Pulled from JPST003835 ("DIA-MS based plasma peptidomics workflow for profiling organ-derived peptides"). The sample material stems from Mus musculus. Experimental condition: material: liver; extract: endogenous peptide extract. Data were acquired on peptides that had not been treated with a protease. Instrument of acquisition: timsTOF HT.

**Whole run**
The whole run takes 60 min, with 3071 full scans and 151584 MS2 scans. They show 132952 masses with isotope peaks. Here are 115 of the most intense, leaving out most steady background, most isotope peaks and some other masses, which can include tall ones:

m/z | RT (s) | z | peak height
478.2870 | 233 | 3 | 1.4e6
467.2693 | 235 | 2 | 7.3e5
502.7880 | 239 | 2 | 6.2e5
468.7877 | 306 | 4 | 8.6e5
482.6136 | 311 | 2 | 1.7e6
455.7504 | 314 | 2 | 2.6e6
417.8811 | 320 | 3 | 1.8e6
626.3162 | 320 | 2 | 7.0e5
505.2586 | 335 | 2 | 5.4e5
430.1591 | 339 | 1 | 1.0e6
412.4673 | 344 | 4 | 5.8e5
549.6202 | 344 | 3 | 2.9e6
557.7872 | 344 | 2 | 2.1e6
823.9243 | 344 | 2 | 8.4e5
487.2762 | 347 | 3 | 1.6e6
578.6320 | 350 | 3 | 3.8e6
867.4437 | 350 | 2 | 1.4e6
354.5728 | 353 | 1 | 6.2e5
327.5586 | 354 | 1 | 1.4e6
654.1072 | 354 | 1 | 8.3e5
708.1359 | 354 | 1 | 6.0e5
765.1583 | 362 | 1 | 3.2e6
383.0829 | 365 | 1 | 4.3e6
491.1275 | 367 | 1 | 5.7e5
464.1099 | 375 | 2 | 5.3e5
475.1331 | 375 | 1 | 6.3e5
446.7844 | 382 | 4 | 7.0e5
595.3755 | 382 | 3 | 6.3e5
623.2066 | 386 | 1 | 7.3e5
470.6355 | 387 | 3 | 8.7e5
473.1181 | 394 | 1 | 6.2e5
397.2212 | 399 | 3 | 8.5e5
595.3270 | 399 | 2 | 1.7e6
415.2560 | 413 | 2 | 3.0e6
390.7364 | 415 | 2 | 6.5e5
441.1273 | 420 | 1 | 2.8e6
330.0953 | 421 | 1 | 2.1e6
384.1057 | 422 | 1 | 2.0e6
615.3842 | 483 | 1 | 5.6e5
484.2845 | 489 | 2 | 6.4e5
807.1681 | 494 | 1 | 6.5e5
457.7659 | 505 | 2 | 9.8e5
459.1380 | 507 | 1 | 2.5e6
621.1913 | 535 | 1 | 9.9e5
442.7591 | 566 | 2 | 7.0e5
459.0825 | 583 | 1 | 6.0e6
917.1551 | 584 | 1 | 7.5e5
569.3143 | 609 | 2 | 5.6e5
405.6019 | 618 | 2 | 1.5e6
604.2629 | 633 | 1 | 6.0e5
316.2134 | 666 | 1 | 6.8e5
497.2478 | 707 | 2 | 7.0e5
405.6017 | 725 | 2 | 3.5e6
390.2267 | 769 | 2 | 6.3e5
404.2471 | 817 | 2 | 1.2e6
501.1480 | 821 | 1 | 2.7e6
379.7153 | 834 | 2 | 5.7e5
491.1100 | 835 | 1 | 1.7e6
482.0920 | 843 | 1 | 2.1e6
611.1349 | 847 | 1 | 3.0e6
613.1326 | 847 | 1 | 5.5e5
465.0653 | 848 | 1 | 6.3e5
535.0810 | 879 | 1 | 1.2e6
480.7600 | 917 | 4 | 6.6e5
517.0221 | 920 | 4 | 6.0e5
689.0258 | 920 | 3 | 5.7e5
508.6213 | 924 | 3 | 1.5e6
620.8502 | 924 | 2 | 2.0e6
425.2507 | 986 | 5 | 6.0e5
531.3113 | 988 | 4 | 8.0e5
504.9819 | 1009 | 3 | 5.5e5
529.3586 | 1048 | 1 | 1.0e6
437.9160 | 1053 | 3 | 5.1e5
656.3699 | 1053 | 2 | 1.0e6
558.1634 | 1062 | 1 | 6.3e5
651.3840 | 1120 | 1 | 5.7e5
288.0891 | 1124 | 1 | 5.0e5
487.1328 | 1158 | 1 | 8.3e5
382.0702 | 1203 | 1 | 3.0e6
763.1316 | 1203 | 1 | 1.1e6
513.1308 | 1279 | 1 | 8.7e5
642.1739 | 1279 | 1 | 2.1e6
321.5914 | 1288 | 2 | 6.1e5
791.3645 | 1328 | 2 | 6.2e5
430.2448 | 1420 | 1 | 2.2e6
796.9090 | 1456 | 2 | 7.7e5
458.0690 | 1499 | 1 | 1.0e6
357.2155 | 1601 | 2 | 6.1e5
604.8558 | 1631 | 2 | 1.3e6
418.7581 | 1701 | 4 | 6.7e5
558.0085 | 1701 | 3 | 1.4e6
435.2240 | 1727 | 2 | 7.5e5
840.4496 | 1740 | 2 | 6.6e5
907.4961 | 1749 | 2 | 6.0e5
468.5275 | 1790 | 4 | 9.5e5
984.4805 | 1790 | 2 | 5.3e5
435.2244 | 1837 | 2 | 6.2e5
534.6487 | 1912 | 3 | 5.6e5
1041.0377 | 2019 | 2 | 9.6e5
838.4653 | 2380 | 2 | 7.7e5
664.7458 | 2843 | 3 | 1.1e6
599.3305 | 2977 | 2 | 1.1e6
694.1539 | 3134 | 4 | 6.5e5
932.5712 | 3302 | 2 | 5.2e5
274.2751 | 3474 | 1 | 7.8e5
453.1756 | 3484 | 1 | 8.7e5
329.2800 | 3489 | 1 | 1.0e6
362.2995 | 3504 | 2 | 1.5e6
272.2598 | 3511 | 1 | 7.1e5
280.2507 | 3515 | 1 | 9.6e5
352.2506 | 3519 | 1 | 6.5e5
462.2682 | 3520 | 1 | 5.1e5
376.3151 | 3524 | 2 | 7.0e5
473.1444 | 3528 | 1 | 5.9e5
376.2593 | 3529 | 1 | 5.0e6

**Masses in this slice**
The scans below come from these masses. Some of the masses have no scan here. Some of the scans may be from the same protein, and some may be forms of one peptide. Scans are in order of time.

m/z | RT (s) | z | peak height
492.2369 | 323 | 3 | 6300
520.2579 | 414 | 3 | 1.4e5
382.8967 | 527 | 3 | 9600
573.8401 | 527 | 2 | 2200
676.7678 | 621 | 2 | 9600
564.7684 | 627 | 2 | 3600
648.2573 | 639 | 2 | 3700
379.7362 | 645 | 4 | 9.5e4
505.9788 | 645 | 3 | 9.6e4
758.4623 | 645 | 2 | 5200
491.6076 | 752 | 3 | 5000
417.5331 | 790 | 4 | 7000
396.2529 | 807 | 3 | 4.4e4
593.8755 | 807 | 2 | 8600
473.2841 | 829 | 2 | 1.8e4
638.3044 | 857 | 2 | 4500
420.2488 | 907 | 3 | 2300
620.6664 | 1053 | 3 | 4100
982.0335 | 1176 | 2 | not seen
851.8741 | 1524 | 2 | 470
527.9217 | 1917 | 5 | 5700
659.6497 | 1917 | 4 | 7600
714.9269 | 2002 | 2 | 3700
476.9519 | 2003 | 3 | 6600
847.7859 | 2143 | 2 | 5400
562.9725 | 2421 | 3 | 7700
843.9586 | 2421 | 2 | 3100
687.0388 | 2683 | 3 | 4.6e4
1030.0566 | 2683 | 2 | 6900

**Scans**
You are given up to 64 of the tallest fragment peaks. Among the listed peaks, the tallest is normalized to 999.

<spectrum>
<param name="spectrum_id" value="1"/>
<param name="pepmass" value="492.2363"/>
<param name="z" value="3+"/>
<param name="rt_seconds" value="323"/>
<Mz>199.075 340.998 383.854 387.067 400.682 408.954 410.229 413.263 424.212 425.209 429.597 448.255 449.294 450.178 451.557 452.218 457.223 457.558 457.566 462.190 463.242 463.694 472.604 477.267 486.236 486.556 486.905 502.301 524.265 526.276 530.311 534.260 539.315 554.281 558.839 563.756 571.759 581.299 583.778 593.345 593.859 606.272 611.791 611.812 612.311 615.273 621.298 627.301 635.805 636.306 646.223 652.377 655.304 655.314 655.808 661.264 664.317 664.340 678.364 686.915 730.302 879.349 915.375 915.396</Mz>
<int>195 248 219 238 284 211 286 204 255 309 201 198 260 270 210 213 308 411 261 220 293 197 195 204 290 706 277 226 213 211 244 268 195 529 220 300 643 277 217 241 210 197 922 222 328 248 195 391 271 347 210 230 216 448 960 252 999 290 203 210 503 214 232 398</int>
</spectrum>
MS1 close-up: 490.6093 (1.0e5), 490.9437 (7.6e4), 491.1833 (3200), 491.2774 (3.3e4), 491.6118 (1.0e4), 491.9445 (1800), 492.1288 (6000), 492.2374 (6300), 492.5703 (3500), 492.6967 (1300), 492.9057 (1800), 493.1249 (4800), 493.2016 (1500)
Candidate: FGKVQGQDKHEDS, confident, 99%
From: Atypical kinase COQ8A, mitochondrial (Coq8a, Q60936)
Peak annotations:
mz,ion
486.236,precursor-H2O 3+
486.556,precursor-NH3 3+
571.759,y10 2+
615.273,y5
635.805,y11 2+
636.306,y11 2+ iso1
655.314,y12-H2O 2+
655.808,y12-NH3 2+
664.317,y12 2+
730.302,y6
915.375,y8

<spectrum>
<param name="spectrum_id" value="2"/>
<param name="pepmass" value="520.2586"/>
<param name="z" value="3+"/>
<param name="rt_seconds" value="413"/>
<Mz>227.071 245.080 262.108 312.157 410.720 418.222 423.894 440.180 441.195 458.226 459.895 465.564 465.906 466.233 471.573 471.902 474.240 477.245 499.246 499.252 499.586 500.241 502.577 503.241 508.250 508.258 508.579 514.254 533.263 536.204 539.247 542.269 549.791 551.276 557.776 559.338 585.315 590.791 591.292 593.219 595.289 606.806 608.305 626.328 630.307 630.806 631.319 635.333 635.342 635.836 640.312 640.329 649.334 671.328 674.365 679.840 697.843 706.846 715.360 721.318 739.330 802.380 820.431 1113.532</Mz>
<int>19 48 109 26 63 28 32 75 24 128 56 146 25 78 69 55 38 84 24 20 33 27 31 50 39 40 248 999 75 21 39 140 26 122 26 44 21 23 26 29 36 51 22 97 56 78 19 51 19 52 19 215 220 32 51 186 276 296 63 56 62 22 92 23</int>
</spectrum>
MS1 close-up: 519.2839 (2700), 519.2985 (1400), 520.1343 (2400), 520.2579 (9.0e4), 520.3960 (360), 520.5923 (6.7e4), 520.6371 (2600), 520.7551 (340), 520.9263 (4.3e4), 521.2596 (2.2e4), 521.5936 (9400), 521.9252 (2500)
Candidate: EAAFGPGTGPIWLNE, doubtful, 30%
From: Scavenger receptor cysteine-rich type 1 protein M130 (Cd163, Q2VLH6), if the peptide is right
Peak annotations:
mz,ion
245.080,y2-NH3
262.108,y2
477.245,y14 3+
514.254,precursor-H2O 3+

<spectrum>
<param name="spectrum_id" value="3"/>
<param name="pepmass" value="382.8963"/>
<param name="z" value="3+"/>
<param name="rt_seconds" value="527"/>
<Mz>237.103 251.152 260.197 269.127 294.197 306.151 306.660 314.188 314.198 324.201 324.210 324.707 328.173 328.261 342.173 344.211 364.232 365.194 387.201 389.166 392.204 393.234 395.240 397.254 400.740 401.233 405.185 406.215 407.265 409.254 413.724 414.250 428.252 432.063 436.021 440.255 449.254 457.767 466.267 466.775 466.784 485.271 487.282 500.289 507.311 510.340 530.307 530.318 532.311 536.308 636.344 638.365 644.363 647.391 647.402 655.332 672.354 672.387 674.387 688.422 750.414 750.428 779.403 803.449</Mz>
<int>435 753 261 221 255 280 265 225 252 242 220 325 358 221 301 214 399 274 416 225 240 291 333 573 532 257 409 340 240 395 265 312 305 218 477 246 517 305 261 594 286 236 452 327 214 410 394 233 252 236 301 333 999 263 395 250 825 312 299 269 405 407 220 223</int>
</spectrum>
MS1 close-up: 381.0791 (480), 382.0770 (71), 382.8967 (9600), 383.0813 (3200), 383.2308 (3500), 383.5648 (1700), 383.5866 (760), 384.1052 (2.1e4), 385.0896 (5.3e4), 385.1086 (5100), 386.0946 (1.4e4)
Candidate: SKNGIHLHLK, confident, 99%
From: Cytochrome P450 4A12A (Cyp4a12a, Q91WL5) (or a close relative)
Peak annotations:
mz,ion
260.197,y2
324.201,y5 2+
364.232,int(IHL)
387.201,b4
397.254,y3
400.740,y7-NH3 2+
409.254,y7 2+
457.767,y8-NH3 2+
500.289,b5
510.340,y4
530.318,y9 2+
647.402,y5
750.428,b7

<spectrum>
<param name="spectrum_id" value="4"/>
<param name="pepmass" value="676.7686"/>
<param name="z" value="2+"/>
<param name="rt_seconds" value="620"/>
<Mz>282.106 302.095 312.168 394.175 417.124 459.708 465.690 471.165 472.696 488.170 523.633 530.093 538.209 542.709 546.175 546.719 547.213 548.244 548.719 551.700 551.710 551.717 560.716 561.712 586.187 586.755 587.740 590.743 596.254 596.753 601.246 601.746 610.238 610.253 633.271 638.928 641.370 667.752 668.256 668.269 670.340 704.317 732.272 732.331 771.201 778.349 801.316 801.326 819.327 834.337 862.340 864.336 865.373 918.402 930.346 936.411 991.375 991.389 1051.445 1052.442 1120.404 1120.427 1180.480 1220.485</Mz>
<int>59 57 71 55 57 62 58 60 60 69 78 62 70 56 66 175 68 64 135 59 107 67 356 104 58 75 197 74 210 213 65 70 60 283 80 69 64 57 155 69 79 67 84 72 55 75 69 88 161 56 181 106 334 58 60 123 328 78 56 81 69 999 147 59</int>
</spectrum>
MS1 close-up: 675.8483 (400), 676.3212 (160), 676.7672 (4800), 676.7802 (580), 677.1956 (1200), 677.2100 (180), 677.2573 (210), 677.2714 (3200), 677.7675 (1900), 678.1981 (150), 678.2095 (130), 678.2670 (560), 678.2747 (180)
Candidate: GDEDASRMEEVD, confident, 99%
From: Heat shock protein HSP 90-beta (Hsp90ab1, P11499)
Peak annotations:
mz,ion
302.095,b3
417.124,b4
459.708,y8-H2O 2+
488.170,b5
551.710,b10-H2O 2+
560.716,b10 2+
590.743,y10 2+
601.246,b11-H2O 2+
601.746,b11-NH3 2+
610.253,b11 2+
667.752,precursor-H2O 2+
668.256,precursor-NH3 2+
778.349,y6
862.340,b8
865.373,y7
918.402,y8-H2O
936.411,y8
991.375,b9
1051.445,y9
1120.427,b10
1180.480,y10

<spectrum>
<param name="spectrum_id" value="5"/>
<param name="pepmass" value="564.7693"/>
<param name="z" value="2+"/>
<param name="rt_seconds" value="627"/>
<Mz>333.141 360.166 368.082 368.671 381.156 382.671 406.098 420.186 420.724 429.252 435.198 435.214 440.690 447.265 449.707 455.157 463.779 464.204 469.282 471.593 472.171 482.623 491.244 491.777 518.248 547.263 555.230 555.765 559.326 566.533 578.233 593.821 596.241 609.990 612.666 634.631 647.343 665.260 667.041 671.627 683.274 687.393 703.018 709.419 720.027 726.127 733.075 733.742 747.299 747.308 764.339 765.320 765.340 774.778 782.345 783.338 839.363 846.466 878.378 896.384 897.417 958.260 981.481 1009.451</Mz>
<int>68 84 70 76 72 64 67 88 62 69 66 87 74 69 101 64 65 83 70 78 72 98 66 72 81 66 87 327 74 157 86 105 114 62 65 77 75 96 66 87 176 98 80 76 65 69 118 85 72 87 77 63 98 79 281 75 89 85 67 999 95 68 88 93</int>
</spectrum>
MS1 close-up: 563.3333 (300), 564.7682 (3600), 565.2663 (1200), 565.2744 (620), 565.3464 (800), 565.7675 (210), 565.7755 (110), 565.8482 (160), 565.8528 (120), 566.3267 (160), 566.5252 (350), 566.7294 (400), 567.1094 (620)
Candidate: HQDQSSVGGLT, confident, 99%
From: Atypical kinase COQ8A, mitochondrial (Coq8a, Q60936)
Peak annotations:
mz,ion
381.156,b3
382.671,b7-H2O 2+
420.186,b8 2+
555.765,precursor-H2O 2+
578.233,b5-H2O
596.241,b5
665.260,b6-H2O
683.274,b6
764.339,b7-H2O
765.320,b7-NH3
782.345,b7
839.363,b8
878.378,b9-H2O
896.384,b9

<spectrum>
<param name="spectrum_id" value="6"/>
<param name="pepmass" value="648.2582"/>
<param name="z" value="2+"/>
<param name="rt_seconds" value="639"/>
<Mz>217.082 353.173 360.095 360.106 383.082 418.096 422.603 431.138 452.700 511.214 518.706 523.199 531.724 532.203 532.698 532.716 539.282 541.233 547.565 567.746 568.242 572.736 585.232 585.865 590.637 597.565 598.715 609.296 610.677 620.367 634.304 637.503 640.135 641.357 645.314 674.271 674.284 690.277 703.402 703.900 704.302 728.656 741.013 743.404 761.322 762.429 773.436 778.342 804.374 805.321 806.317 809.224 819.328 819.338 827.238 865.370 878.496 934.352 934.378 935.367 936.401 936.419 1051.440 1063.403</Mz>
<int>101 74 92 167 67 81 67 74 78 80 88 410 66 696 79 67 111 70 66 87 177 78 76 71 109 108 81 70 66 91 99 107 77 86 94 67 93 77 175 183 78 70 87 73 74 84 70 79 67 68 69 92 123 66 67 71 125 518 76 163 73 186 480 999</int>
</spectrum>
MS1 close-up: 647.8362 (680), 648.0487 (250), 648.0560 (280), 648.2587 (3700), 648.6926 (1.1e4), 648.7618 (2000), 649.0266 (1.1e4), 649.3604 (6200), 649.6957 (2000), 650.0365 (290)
Relative to scan 4, the neutral mass is about 57.02 Da lighter. Recurring here: that scan's y6, y7, y8 and y9. Shifted by that mass: that scan's b4 to 360.106 (b3 here), b5 to 431.138 (b4 here), b8 to 805.321 (b7 here), b9 to 934.352 (b8 here), b10 to 1063.403 (b9 here).
Candidate: DEDASRMEEVD, confident, 99%
From: Heat shock protein HSP 90-beta (Hsp90ab1, P11499)
Peak annotations:
mz,ion
217.082,a2
360.106,b3
431.138,b4
523.199,b9-H2O 2+
532.203,b9 2+
572.736,b10-H2O 2+
674.271,b6
761.322,y6-NH3
778.342,y6
805.321,b7
865.370,y7
934.352,b8
936.401,y8
1051.440,y9
1063.403,b9

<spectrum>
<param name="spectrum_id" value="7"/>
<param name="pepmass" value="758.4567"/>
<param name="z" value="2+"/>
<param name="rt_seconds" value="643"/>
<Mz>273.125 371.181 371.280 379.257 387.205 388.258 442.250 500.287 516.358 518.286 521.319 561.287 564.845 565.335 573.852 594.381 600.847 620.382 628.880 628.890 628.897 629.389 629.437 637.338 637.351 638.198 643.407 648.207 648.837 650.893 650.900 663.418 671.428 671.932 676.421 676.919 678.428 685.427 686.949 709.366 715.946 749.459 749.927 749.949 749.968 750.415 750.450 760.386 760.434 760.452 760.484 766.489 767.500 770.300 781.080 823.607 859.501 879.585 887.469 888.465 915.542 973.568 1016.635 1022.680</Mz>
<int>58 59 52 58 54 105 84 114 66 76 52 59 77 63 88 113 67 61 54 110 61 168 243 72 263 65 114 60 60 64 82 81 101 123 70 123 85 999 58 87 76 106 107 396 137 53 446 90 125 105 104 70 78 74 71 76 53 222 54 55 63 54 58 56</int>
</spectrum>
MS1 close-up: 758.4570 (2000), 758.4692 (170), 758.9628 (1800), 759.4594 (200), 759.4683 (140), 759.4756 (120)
Against scan 3, this peptide measures about 369.23 Da heavier. The peaks in common include scan 3's b4, b5 and b7. Shifted by that mass: that scan's y2 to 629.437 (y5 here), y3 to 766.489 (y6 here), y4 to 879.585 (y7 here), y5 to 1016.635 (y8 here).
Candidate: SKNGIHLHLKKLQ, confident, 99%
From: Cytochrome P450 4A12A (Cyp4a12a, Q91WL5) (or a close relative)
Peak annotations:
mz,ion
387.205,b4
388.258,y3
500.287,b5
516.358,y4
564.845,b10 2+
620.382,b11-NH3 2+
628.880,b11 2+
629.437,y5
637.338,b6
650.893,y11 2+
676.421,b12-H2O 2+
676.919,b12-NH3 2+
685.427,b12 2+
749.459,precursor-H2O 2+
749.949,precursor-NH3 2+
749.968,precursor-H2O 2+ iso1
750.415,b7
750.450,precursor-NH3 2+ iso1
766.489,y6
879.585,y7
887.469,b8
888.465,b8 iso1
1016.635,y8

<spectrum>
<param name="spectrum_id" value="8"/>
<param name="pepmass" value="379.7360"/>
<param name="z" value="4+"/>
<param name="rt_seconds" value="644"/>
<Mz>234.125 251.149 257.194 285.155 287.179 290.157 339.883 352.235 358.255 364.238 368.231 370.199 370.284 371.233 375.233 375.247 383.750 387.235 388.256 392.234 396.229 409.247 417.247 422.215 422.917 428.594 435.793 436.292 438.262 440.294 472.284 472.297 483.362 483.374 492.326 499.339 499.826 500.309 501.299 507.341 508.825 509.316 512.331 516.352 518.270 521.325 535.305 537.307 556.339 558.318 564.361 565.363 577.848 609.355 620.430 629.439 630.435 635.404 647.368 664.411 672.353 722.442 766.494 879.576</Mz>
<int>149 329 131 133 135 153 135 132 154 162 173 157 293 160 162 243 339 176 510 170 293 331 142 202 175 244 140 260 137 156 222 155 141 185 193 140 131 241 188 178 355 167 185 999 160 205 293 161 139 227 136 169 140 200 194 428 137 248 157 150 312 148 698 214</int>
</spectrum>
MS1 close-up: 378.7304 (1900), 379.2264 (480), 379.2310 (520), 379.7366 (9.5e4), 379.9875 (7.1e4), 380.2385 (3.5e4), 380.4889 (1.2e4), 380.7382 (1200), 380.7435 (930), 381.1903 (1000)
Same neutral mass as scan 7, in a different charge state and at about the same time. The peaks in common include that scan's y3, y4, y5, y6 and y7.
Candidate: SKNGIHLHLKKLQ, confident, 99%
From: Cytochrome P450 4A12A (Cyp4a12a, Q91WL5) (or a close relative)
Peak annotations:
mz,ion
285.155,int(NGI)
364.238,int(IHL)
370.284,int(LKK)
371.233,y3-NH3
375.233,precursor-H2O 4+
383.750,y6 2+
388.256,y3
422.215,int(NGIH)
440.294,y7 2+
500.309,y8-NH3 2+
507.341,int(HLKK)
508.825,y8 2+
516.352,y4
565.363,y9 2+
629.439,y5
766.494,y6
879.576,y7

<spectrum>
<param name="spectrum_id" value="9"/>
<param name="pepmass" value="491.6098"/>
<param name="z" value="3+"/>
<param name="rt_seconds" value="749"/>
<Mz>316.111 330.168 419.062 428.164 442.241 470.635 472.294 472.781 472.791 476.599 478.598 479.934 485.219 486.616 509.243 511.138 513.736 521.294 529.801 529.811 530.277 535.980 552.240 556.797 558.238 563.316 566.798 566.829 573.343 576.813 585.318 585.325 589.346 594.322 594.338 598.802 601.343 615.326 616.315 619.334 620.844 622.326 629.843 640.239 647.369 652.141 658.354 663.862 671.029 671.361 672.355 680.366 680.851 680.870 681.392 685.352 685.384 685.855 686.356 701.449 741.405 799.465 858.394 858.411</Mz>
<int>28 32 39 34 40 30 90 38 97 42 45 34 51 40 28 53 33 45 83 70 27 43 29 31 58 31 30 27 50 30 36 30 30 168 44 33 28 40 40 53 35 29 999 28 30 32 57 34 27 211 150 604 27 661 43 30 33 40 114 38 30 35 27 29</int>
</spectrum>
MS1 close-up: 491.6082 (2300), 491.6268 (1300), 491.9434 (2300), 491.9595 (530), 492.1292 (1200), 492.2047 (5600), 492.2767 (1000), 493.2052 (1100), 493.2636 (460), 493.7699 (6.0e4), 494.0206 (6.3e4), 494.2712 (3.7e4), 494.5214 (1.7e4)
Candidate: LTAEDIEKARQAK, confident, 99%
From: Atypical kinase COQ8A, mitochondrial (Coq8a, Q60936)
Peak annotations:
mz,ion
472.294,y8 2+
521.294,y9-NH3 2+
529.801,y9 2+
573.343,y5
585.318,y10-H2O 2+
594.322,y10 2+
619.334,b11-H2O 2+
620.844,y11-H2O 2+
629.843,y11 2+
663.862,b12 2+
671.361,y12-H2O 2+
680.366,y12 2+
680.870,y12 2+ iso1
701.449,y6

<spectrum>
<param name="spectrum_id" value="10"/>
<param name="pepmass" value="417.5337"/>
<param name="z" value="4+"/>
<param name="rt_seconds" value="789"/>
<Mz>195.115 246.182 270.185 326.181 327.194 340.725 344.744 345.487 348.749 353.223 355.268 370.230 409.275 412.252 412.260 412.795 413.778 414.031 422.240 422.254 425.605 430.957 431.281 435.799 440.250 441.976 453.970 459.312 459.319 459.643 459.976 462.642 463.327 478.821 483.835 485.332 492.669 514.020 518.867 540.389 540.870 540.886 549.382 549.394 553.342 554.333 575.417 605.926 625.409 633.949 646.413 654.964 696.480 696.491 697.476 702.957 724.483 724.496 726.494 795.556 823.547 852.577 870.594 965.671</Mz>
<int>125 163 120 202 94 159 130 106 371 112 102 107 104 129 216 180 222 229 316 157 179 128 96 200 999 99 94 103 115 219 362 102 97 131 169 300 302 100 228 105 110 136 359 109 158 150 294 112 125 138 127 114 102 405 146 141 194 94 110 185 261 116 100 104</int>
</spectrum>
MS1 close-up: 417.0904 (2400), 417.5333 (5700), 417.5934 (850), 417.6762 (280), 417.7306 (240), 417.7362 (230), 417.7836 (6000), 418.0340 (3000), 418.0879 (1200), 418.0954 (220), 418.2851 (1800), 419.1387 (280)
Candidate: QSKILKVIRKNIVK, fairly confident, 90%
From: Heat shock protein HSP 90-beta (Hsp90ab1, P11499) (or a close relative)
Peak annotations:
mz,ion
246.182,y2
326.181,b3-H2O
340.725,b6-H2O 2+
435.799,y7 2+
440.250,b4-NH3
441.976,y11 3+
485.332,y8 2+
540.870,y9-NH3 2+
549.382,y9 2+
553.342,b5-NH3
605.926,y10 2+
646.413,b11-NH3 2+
702.957,b12-NH3 2+
870.594,y7

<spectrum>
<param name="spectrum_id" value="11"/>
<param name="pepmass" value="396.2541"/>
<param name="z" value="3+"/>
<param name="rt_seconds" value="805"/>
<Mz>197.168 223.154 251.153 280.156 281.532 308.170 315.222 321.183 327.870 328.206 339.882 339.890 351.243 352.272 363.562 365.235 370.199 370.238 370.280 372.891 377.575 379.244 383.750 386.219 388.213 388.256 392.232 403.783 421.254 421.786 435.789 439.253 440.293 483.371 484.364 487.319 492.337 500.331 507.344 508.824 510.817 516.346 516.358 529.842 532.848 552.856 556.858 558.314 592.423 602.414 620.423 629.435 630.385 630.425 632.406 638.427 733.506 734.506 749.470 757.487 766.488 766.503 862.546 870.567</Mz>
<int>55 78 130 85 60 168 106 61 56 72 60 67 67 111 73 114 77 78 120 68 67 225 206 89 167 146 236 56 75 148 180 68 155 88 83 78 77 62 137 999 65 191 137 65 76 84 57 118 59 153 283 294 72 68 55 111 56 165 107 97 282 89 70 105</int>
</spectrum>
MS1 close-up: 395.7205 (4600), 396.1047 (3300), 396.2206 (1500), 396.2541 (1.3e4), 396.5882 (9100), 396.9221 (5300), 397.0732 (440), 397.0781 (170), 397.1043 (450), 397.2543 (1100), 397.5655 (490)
Relative to scan 7, the neutral mass is about 329.16 Da lighter. Recurring here: that scan's y3, y4, y5 and y6. Moved by the same mass: scan 7's b7 to 421.254 (b4 here), b8 to 558.314 (b5 here).
Candidate: GIHLHLKKLQ, confident, 99%
From: Cytochrome P450 4A12A (Cyp4a12a, Q91WL5) (or a close relative)
Peak annotations:
mz,ion
308.170,b3
315.222,y5 2+
370.280,int(LKK)
379.244,int(HLK)
383.750,y6 2+
388.256,y3
421.254,b4
440.293,y7 2+
507.344,int(HLKK)
508.824,y8 2+
516.346,y4
556.858,y9-NH3 2+
558.314,b5
629.435,y5
749.470,y6-NH3
766.488,y6
862.546,y7-NH3

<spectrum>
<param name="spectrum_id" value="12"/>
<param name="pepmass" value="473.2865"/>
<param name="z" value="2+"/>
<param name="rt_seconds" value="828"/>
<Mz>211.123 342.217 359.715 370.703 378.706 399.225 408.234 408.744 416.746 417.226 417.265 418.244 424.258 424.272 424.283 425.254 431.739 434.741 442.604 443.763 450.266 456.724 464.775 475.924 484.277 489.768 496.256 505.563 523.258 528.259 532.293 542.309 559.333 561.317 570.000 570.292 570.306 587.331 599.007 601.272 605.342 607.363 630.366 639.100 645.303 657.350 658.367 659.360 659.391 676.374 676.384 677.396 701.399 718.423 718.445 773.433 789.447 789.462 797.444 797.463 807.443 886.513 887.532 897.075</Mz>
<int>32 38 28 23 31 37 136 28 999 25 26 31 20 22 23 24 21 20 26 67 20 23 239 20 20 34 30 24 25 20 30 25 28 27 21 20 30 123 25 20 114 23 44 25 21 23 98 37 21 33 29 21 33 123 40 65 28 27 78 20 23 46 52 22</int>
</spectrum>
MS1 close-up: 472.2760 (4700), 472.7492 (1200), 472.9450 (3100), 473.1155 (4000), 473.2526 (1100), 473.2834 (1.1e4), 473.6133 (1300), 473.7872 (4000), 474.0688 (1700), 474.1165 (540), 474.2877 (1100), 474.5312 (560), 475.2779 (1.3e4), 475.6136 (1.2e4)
Candidate: RAPVYARI, confident, 99%
From: Sulfotransferase (Q9R1S5)
Peak annotations:
mz,ion
342.217,y3-NH3
359.715,y6 2+
399.225,b7-NH3 2+
464.775,precursor-NH3 2+
559.333,a5
570.306,b5-NH3
587.331,b5
658.367,b6
701.399,y6-NH3
718.423,y6
789.462,y7
797.444,b7-NH3

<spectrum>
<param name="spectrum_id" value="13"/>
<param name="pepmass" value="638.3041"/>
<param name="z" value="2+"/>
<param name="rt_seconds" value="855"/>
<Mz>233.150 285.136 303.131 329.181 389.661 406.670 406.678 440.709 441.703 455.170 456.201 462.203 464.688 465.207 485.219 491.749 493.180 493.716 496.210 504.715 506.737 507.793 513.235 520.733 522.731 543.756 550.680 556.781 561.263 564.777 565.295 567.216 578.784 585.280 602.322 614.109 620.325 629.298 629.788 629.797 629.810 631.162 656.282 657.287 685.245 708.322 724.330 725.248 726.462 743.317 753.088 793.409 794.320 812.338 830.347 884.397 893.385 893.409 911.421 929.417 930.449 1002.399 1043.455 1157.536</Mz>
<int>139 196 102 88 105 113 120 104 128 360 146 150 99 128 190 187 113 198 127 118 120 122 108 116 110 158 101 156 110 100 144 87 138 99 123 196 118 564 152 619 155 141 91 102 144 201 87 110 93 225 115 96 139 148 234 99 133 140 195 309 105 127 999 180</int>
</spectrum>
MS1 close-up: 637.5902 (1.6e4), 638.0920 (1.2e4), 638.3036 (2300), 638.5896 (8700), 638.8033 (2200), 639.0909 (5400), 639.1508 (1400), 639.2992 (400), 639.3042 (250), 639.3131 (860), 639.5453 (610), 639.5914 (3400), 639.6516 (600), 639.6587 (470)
Compared with scan 5, this peptide measures about 147.07 Da heavier. Moved by the same mass, divided by the ion's charge: that scan's b5 to 743.317 (b6 here), b6 to 830.347 (b7 here), b7 to 929.417 (b8 here), b8 2+ to 493.716 (b9 2+ here), b9 to 1043.455 (b10 here).
Candidate: FHQDQSSVGGLT, confident, 99%
From: Atypical kinase COQ8A, mitochondrial (Coq8a, Q60936)
Peak annotations:
mz,ion
233.150,y2
285.136,b2
303.131,int(QSS)
329.181,y4-H2O
406.670,b7-H2O 2+
456.201,b8-H2O 2+
465.207,b8 2+
493.716,b9 2+
513.235,b10-H2O 2+
564.777,y11 2+
602.322,y7-H2O
620.325,y7
629.298,precursor-H2O 2+
629.788,precursor-NH3 2+
629.797,precursor-H2O 2+ iso1
656.282,b5
743.317,b6
812.338,b7-H2O
830.347,b7
929.417,b8
1043.455,b10

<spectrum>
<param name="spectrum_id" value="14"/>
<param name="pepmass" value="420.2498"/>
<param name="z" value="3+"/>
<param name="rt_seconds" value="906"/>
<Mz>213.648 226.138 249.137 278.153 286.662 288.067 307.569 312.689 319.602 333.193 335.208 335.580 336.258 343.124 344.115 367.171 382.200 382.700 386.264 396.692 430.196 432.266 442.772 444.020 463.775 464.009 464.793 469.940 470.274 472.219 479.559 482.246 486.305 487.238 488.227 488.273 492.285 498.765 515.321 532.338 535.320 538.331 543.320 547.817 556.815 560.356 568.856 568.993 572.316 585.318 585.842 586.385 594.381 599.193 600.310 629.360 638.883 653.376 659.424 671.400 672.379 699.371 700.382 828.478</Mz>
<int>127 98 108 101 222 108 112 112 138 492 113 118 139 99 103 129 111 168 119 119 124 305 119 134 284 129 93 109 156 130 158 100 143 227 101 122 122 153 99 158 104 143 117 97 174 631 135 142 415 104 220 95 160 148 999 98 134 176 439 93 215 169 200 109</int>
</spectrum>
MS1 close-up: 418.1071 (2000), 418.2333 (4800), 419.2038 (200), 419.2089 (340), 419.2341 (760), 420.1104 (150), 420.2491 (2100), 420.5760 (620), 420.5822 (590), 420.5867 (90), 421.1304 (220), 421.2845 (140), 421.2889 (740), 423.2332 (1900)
Candidate: ASRDGIVKVWK, confident, 99%
From: Phosphoinositide 3-kinase regulatory subunit 4 (Pik3r4, Q8VD65)
Peak annotations:
mz,ion
333.193,y2
432.266,y3
463.775,b9 2+
556.815,b10 2+
560.356,y4
572.316,a6
600.310,b6
659.424,y5

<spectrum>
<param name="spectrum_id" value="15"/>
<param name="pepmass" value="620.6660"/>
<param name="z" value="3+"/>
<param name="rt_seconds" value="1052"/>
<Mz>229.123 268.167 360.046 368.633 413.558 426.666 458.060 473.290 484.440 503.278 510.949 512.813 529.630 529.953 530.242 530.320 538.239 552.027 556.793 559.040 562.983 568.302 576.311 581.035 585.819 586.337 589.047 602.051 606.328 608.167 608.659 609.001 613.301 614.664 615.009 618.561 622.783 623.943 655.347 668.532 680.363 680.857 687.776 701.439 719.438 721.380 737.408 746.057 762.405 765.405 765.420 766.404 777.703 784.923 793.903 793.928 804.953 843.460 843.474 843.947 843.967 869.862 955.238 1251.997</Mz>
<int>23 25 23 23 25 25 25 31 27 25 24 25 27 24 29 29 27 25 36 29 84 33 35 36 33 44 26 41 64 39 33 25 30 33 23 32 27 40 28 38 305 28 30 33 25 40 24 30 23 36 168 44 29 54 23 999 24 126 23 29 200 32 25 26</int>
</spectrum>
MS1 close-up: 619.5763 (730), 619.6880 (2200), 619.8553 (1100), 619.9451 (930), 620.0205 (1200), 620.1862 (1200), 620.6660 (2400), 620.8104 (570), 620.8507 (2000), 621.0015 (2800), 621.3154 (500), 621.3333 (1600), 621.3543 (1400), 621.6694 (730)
Candidate: SSVGGLTAEDIEKARQAK, fairly confident, 90%
From: Atypical kinase COQ8A, mitochondrial (Coq8a, Q60936)
Peak annotations:
mz,ion
614.664,precursor-H2O 3+
680.363,y12 2+
701.439,y6
765.420,y14 2+
784.923,y15-H2O 2+
793.928,y15 2+
843.460,y16 2+
843.967,y16 2+ iso1

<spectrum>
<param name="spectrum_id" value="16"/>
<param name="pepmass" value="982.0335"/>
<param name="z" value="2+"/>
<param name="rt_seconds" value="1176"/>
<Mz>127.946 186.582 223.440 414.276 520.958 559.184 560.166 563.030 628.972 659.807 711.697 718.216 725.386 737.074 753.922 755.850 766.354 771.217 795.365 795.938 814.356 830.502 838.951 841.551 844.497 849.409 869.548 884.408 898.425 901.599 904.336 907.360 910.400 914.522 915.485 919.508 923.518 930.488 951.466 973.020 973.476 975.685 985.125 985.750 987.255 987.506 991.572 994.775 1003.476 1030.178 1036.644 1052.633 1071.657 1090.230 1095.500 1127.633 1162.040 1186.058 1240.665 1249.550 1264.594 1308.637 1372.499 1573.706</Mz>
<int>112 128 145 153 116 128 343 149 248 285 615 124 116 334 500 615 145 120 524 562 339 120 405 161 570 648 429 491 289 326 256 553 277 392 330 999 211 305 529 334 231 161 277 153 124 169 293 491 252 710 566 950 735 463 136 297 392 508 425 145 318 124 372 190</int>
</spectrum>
Candidate: none found

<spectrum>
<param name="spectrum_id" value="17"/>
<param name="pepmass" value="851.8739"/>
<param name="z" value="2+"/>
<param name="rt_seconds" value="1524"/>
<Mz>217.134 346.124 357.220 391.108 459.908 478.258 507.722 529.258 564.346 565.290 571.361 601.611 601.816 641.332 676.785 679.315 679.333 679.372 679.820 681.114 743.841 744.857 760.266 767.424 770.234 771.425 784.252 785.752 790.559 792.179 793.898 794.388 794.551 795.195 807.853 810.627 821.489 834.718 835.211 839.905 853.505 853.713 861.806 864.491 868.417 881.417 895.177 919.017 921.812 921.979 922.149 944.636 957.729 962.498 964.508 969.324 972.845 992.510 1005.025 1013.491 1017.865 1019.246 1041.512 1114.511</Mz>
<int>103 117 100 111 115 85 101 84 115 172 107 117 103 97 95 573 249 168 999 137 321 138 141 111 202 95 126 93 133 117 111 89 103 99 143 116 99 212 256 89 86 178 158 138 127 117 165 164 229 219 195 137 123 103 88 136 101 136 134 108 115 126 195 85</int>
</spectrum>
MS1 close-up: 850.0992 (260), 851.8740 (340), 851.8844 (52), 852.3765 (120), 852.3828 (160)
Candidate: SEEPFDFGTQSTTEK, fairly confident, 90%
From: Atypical kinase COQ8A, mitochondrial (Coq8a, Q60936)
Peak annotations:
mz,ion
346.124,b3
478.258,y4
565.290,y5
679.315,y12 2+
743.841,y13 2+
794.388,y7

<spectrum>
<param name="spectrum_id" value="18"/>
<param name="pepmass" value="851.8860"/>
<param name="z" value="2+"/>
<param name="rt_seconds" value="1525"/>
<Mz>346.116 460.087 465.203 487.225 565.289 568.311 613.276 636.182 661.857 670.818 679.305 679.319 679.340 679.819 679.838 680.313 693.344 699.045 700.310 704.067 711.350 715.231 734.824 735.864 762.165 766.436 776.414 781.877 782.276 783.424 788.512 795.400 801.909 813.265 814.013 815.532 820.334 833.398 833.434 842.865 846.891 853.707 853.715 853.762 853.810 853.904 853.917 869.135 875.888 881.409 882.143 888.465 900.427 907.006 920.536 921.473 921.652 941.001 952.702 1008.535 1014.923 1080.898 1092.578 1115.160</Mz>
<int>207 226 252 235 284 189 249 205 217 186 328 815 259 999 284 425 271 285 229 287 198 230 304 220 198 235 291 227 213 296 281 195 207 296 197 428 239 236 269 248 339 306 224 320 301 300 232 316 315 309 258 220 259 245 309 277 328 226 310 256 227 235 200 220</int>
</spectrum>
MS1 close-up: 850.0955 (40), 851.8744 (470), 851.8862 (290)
Candidate: SEEPFDFGTQSTTEK, tentative, 60%
From: Atypical kinase COQ8A, mitochondrial (Coq8a, Q60936), if the peptide is right
Peak annotations:
mz,ion
565.289,y5
679.319,y12 2+
679.819,y12 2+ iso1
693.344,y6
734.824,y13-H2O 2+
833.398,y8-H2O
842.865,precursor-H2O 2+

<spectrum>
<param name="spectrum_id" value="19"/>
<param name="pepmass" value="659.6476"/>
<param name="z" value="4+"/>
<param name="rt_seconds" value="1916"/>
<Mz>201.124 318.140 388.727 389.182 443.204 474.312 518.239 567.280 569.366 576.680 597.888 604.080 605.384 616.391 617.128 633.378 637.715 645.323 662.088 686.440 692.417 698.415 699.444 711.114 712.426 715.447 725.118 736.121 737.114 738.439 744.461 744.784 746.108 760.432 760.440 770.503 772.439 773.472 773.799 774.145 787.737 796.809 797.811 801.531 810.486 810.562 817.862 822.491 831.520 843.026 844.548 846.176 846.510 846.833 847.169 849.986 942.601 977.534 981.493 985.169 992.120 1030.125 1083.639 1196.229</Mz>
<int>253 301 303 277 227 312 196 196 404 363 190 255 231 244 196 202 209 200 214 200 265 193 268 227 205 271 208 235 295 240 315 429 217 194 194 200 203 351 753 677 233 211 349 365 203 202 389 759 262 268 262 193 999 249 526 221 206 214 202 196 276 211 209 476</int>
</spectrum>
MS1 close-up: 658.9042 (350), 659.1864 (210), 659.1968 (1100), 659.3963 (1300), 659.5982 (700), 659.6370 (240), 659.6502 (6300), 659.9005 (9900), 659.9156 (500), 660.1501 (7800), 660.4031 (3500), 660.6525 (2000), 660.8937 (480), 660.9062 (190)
Candidate: VAFSTFVAKPVGKEKVHLKPVLLQ, fairly confident, 90%
From: Acetyl-coenzyme A thioesterase (Acot12, Q9DBK0)
Peak annotations:
mz,ion
474.312,y8 2+
569.366,y5
744.461,y20 3+
773.472,y21 3+
773.799,y21 3+ iso1
822.491,y22 3+
843.026,y15 2+
846.176,y23 3+
942.601,y17 2+
992.120,y18 2+

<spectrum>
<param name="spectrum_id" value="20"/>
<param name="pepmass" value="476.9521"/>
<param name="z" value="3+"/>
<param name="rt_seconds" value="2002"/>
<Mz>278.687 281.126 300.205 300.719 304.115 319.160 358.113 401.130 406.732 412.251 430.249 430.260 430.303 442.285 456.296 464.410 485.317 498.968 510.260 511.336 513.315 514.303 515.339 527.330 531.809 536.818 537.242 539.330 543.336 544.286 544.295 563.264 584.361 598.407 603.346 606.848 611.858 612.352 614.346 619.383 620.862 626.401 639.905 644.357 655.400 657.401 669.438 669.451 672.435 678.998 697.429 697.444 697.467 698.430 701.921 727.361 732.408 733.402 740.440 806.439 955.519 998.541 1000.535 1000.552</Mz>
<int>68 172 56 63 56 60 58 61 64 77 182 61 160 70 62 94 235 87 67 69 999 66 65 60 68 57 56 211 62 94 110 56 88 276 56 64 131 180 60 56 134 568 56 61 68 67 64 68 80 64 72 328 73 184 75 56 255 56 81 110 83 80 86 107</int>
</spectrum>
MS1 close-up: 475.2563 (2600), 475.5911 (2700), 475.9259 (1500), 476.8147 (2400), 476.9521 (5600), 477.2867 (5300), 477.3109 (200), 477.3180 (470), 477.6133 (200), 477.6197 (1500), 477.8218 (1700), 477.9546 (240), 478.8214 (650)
Candidate: AVRSVLANGMKLLG, fairly confident, 90%
From: Probable arginine--tRNA ligase, mitochondrial (Rars2, Q3U186)
Peak annotations:
mz,ion
430.249,int(GMKL)
430.303,y4
456.296,int(RSVL)
485.317,a5
513.315,b5
598.407,a6
611.858,b12-H2O 2+
612.352,b12-NH3 2+
620.862,b12 2+
626.401,b6
732.408,y7

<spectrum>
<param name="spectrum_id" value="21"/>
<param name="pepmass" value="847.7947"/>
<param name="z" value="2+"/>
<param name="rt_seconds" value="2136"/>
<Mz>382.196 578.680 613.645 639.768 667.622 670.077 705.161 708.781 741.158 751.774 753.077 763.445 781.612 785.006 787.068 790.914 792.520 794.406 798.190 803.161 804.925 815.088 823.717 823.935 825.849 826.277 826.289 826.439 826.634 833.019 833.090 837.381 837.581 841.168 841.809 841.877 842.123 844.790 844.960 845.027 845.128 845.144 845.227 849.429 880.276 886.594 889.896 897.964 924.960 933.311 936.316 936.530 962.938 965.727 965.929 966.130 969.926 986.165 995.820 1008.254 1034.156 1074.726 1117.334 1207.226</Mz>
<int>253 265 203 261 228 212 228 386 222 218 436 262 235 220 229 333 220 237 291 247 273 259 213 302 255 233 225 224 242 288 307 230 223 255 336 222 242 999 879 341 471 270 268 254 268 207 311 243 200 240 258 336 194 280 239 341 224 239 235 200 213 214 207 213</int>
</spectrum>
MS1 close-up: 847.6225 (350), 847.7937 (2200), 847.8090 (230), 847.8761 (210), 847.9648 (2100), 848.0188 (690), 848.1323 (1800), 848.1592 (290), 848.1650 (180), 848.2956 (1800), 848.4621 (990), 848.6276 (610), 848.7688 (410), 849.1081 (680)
Candidate: no reliable match

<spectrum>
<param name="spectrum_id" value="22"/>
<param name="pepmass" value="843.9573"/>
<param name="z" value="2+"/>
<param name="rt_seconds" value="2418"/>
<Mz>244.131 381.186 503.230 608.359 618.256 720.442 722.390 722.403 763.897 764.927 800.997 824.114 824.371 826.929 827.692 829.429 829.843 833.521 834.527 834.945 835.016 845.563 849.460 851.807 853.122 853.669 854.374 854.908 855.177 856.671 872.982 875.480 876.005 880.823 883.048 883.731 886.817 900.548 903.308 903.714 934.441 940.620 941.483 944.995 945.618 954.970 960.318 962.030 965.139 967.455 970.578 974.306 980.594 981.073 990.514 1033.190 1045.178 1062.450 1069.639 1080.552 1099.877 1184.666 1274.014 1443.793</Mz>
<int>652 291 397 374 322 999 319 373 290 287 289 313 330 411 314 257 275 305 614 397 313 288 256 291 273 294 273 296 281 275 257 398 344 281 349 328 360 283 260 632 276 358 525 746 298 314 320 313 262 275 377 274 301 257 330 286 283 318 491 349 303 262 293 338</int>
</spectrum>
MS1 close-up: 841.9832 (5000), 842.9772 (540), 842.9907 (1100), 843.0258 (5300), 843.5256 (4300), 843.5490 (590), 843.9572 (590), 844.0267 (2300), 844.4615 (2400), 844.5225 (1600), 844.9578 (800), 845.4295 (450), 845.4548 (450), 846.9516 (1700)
Candidate: GTNVMDVHLLILHPQ, confident, 99%
From: Glycerate kinase (Glyctk, Q8QZY2)
Peak annotations:
mz,ion
244.131,y2
381.186,y3
503.230,b5
618.256,b6
720.442,y6
722.390,b13 2+
764.927,y13 2+
833.521,y7
834.945,precursor-H2O 2+
854.374,b8
967.455,b9
970.578,y8
1069.639,y9
1080.552,b10
1184.666,y10
1443.793,b13

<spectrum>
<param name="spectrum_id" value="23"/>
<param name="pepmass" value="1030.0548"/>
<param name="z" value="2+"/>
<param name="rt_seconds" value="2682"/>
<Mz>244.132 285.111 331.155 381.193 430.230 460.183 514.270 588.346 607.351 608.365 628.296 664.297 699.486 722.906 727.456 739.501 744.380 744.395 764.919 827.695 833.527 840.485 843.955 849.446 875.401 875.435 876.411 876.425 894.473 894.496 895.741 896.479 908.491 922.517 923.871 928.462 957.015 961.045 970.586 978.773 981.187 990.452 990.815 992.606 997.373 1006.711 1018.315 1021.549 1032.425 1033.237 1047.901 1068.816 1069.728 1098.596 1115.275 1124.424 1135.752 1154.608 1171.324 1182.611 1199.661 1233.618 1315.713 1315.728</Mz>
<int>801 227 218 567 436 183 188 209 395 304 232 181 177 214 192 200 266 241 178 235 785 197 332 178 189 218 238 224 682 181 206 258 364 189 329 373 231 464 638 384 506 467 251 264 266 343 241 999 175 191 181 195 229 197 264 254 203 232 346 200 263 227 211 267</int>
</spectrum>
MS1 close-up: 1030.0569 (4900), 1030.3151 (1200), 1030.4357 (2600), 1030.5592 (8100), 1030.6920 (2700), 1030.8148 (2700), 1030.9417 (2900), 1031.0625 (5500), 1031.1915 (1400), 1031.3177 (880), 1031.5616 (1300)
Against scan 22, the neutral mass is about 372.19 Da heavier. Recurring here: scan 22's y2, y3, y7, y8 and y13 2+. Shifted by that mass, divided by the ion's charge: scan 22's b5 to 875.435 (b9 here), b6 to 990.452 (b10 here), b13 2+ to 908.491 (b17 2+ here).
Candidate: TGLTGTNVMDVHLLILHPQ, confident, 99%
From: Glycerate kinase (Glyctk, Q8QZY2)
Peak annotations:
mz,ion
244.132,y2
381.193,y3
430.230,b5
460.183,int(NVMD)
607.351,y5
628.296,b7-NH3
744.395,b8
764.919,y13 2+
833.527,y7
843.955,y15 2+
875.435,b9
894.473,y16 2+
908.491,b17 2+
957.015,b18 2+
970.586,y8
990.452,b10
1021.549,precursor-NH3 2+
1315.713,y11

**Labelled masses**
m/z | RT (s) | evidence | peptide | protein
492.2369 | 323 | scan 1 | FGKVQGQDKHEDS | Coq8a
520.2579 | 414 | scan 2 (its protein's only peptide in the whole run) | EAAFGPGTGPIWLNE (only a guess) | Cd163, if the peptide is right (rests on one peptide)
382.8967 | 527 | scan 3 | SKNGIHLHLK | Cyp4a12a (or a close relative)
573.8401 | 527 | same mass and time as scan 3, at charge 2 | SKNGIHLHLK | Cyp4a12a (or a close relative)
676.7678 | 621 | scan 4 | GDEDASRMEEVD | Hsp90ab1
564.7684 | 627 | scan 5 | HQDQSSVGGLT | Coq8a
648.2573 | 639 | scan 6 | DEDASRMEEVD | Hsp90ab1
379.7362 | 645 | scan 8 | SKNGIHLHLKKLQ | Cyp4a12a (or a close relative)
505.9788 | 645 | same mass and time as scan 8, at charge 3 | SKNGIHLHLKKLQ | Cyp4a12a (or a close relative)
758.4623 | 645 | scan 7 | SKNGIHLHLKKLQ | Cyp4a12a (or a close relative)
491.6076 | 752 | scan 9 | LTAEDIEKARQAK | Coq8a
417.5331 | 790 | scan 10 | QSKILKVIRKNIVK | Hsp90ab1 (or a close relative)
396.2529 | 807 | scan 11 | GIHLHLKKLQ | Cyp4a12a (or a close relative)
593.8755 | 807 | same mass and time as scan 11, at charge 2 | GIHLHLKKLQ | Cyp4a12a (or a close relative)
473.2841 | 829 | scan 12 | RAPVYARI | Sulfotransferase (Q9R1S5)
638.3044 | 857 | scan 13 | FHQDQSSVGGLT | Coq8a
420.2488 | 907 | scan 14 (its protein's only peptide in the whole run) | ASRDGIVKVWK | Pik3r4 (rests on one peptide)
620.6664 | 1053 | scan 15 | SSVGGLTAEDIEKARQAK | Coq8a
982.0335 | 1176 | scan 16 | unknown | -
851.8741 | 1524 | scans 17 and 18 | SEEPFDFGTQSTTEK | Coq8a
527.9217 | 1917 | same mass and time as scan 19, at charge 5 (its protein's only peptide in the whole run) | VAFSTFVAKPVGKEKVHLKPVLLQ | Acot12 (rests on one peptide)
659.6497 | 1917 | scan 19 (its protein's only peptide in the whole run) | VAFSTFVAKPVGKEKVHLKPVLLQ | Acot12 (rests on one peptide)
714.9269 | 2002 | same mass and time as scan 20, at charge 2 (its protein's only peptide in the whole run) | AVRSVLANGMKLLG | Rars2 (rests on one peptide)
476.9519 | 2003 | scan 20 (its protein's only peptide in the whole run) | AVRSVLANGMKLLG | Rars2 (rests on one peptide)
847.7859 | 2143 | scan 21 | unknown | -
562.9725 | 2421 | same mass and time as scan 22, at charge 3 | GTNVMDVHLLILHPQ | Glyctk
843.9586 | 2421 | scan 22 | GTNVMDVHLLILHPQ | Glyctk
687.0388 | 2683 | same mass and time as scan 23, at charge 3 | TGLTGTNVMDVHLLILHPQ | Glyctk
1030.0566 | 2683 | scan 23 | TGLTGTNVMDVHLLILHPQ | Glyctk

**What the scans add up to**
- Scans 1, 5, 9, 13, 15 and 17: 6 peptides of Atypical kinase COQ8A, mitochondrial (Coq8a, Q60936). These scans cover residues 55-67, 160-182 and 569-583 of its 645 residues. Scan 18 may belong here too.
- Scans 3, 7, 8 and 11: 3 peptides of Cytochrome P450 4A12A (Cyp4a12a, Q91WL5). These scans cover residues 496-508 of its 508 residues. Each could also come from a close relative.
- Scans 4, 6 and 10: 3 peptides of Heat shock protein HSP 90-beta (Hsp90ab1, P11499). These scans cover residues 397-410 and 713-724 of its 724 residues. 1 of the peptides could also come from a close relative.
- Scans 22 and 23: 2 peptides of Glycerate kinase (Glyctk, Q8QZY2). These scans cover residues 505-523 of its 523 residues.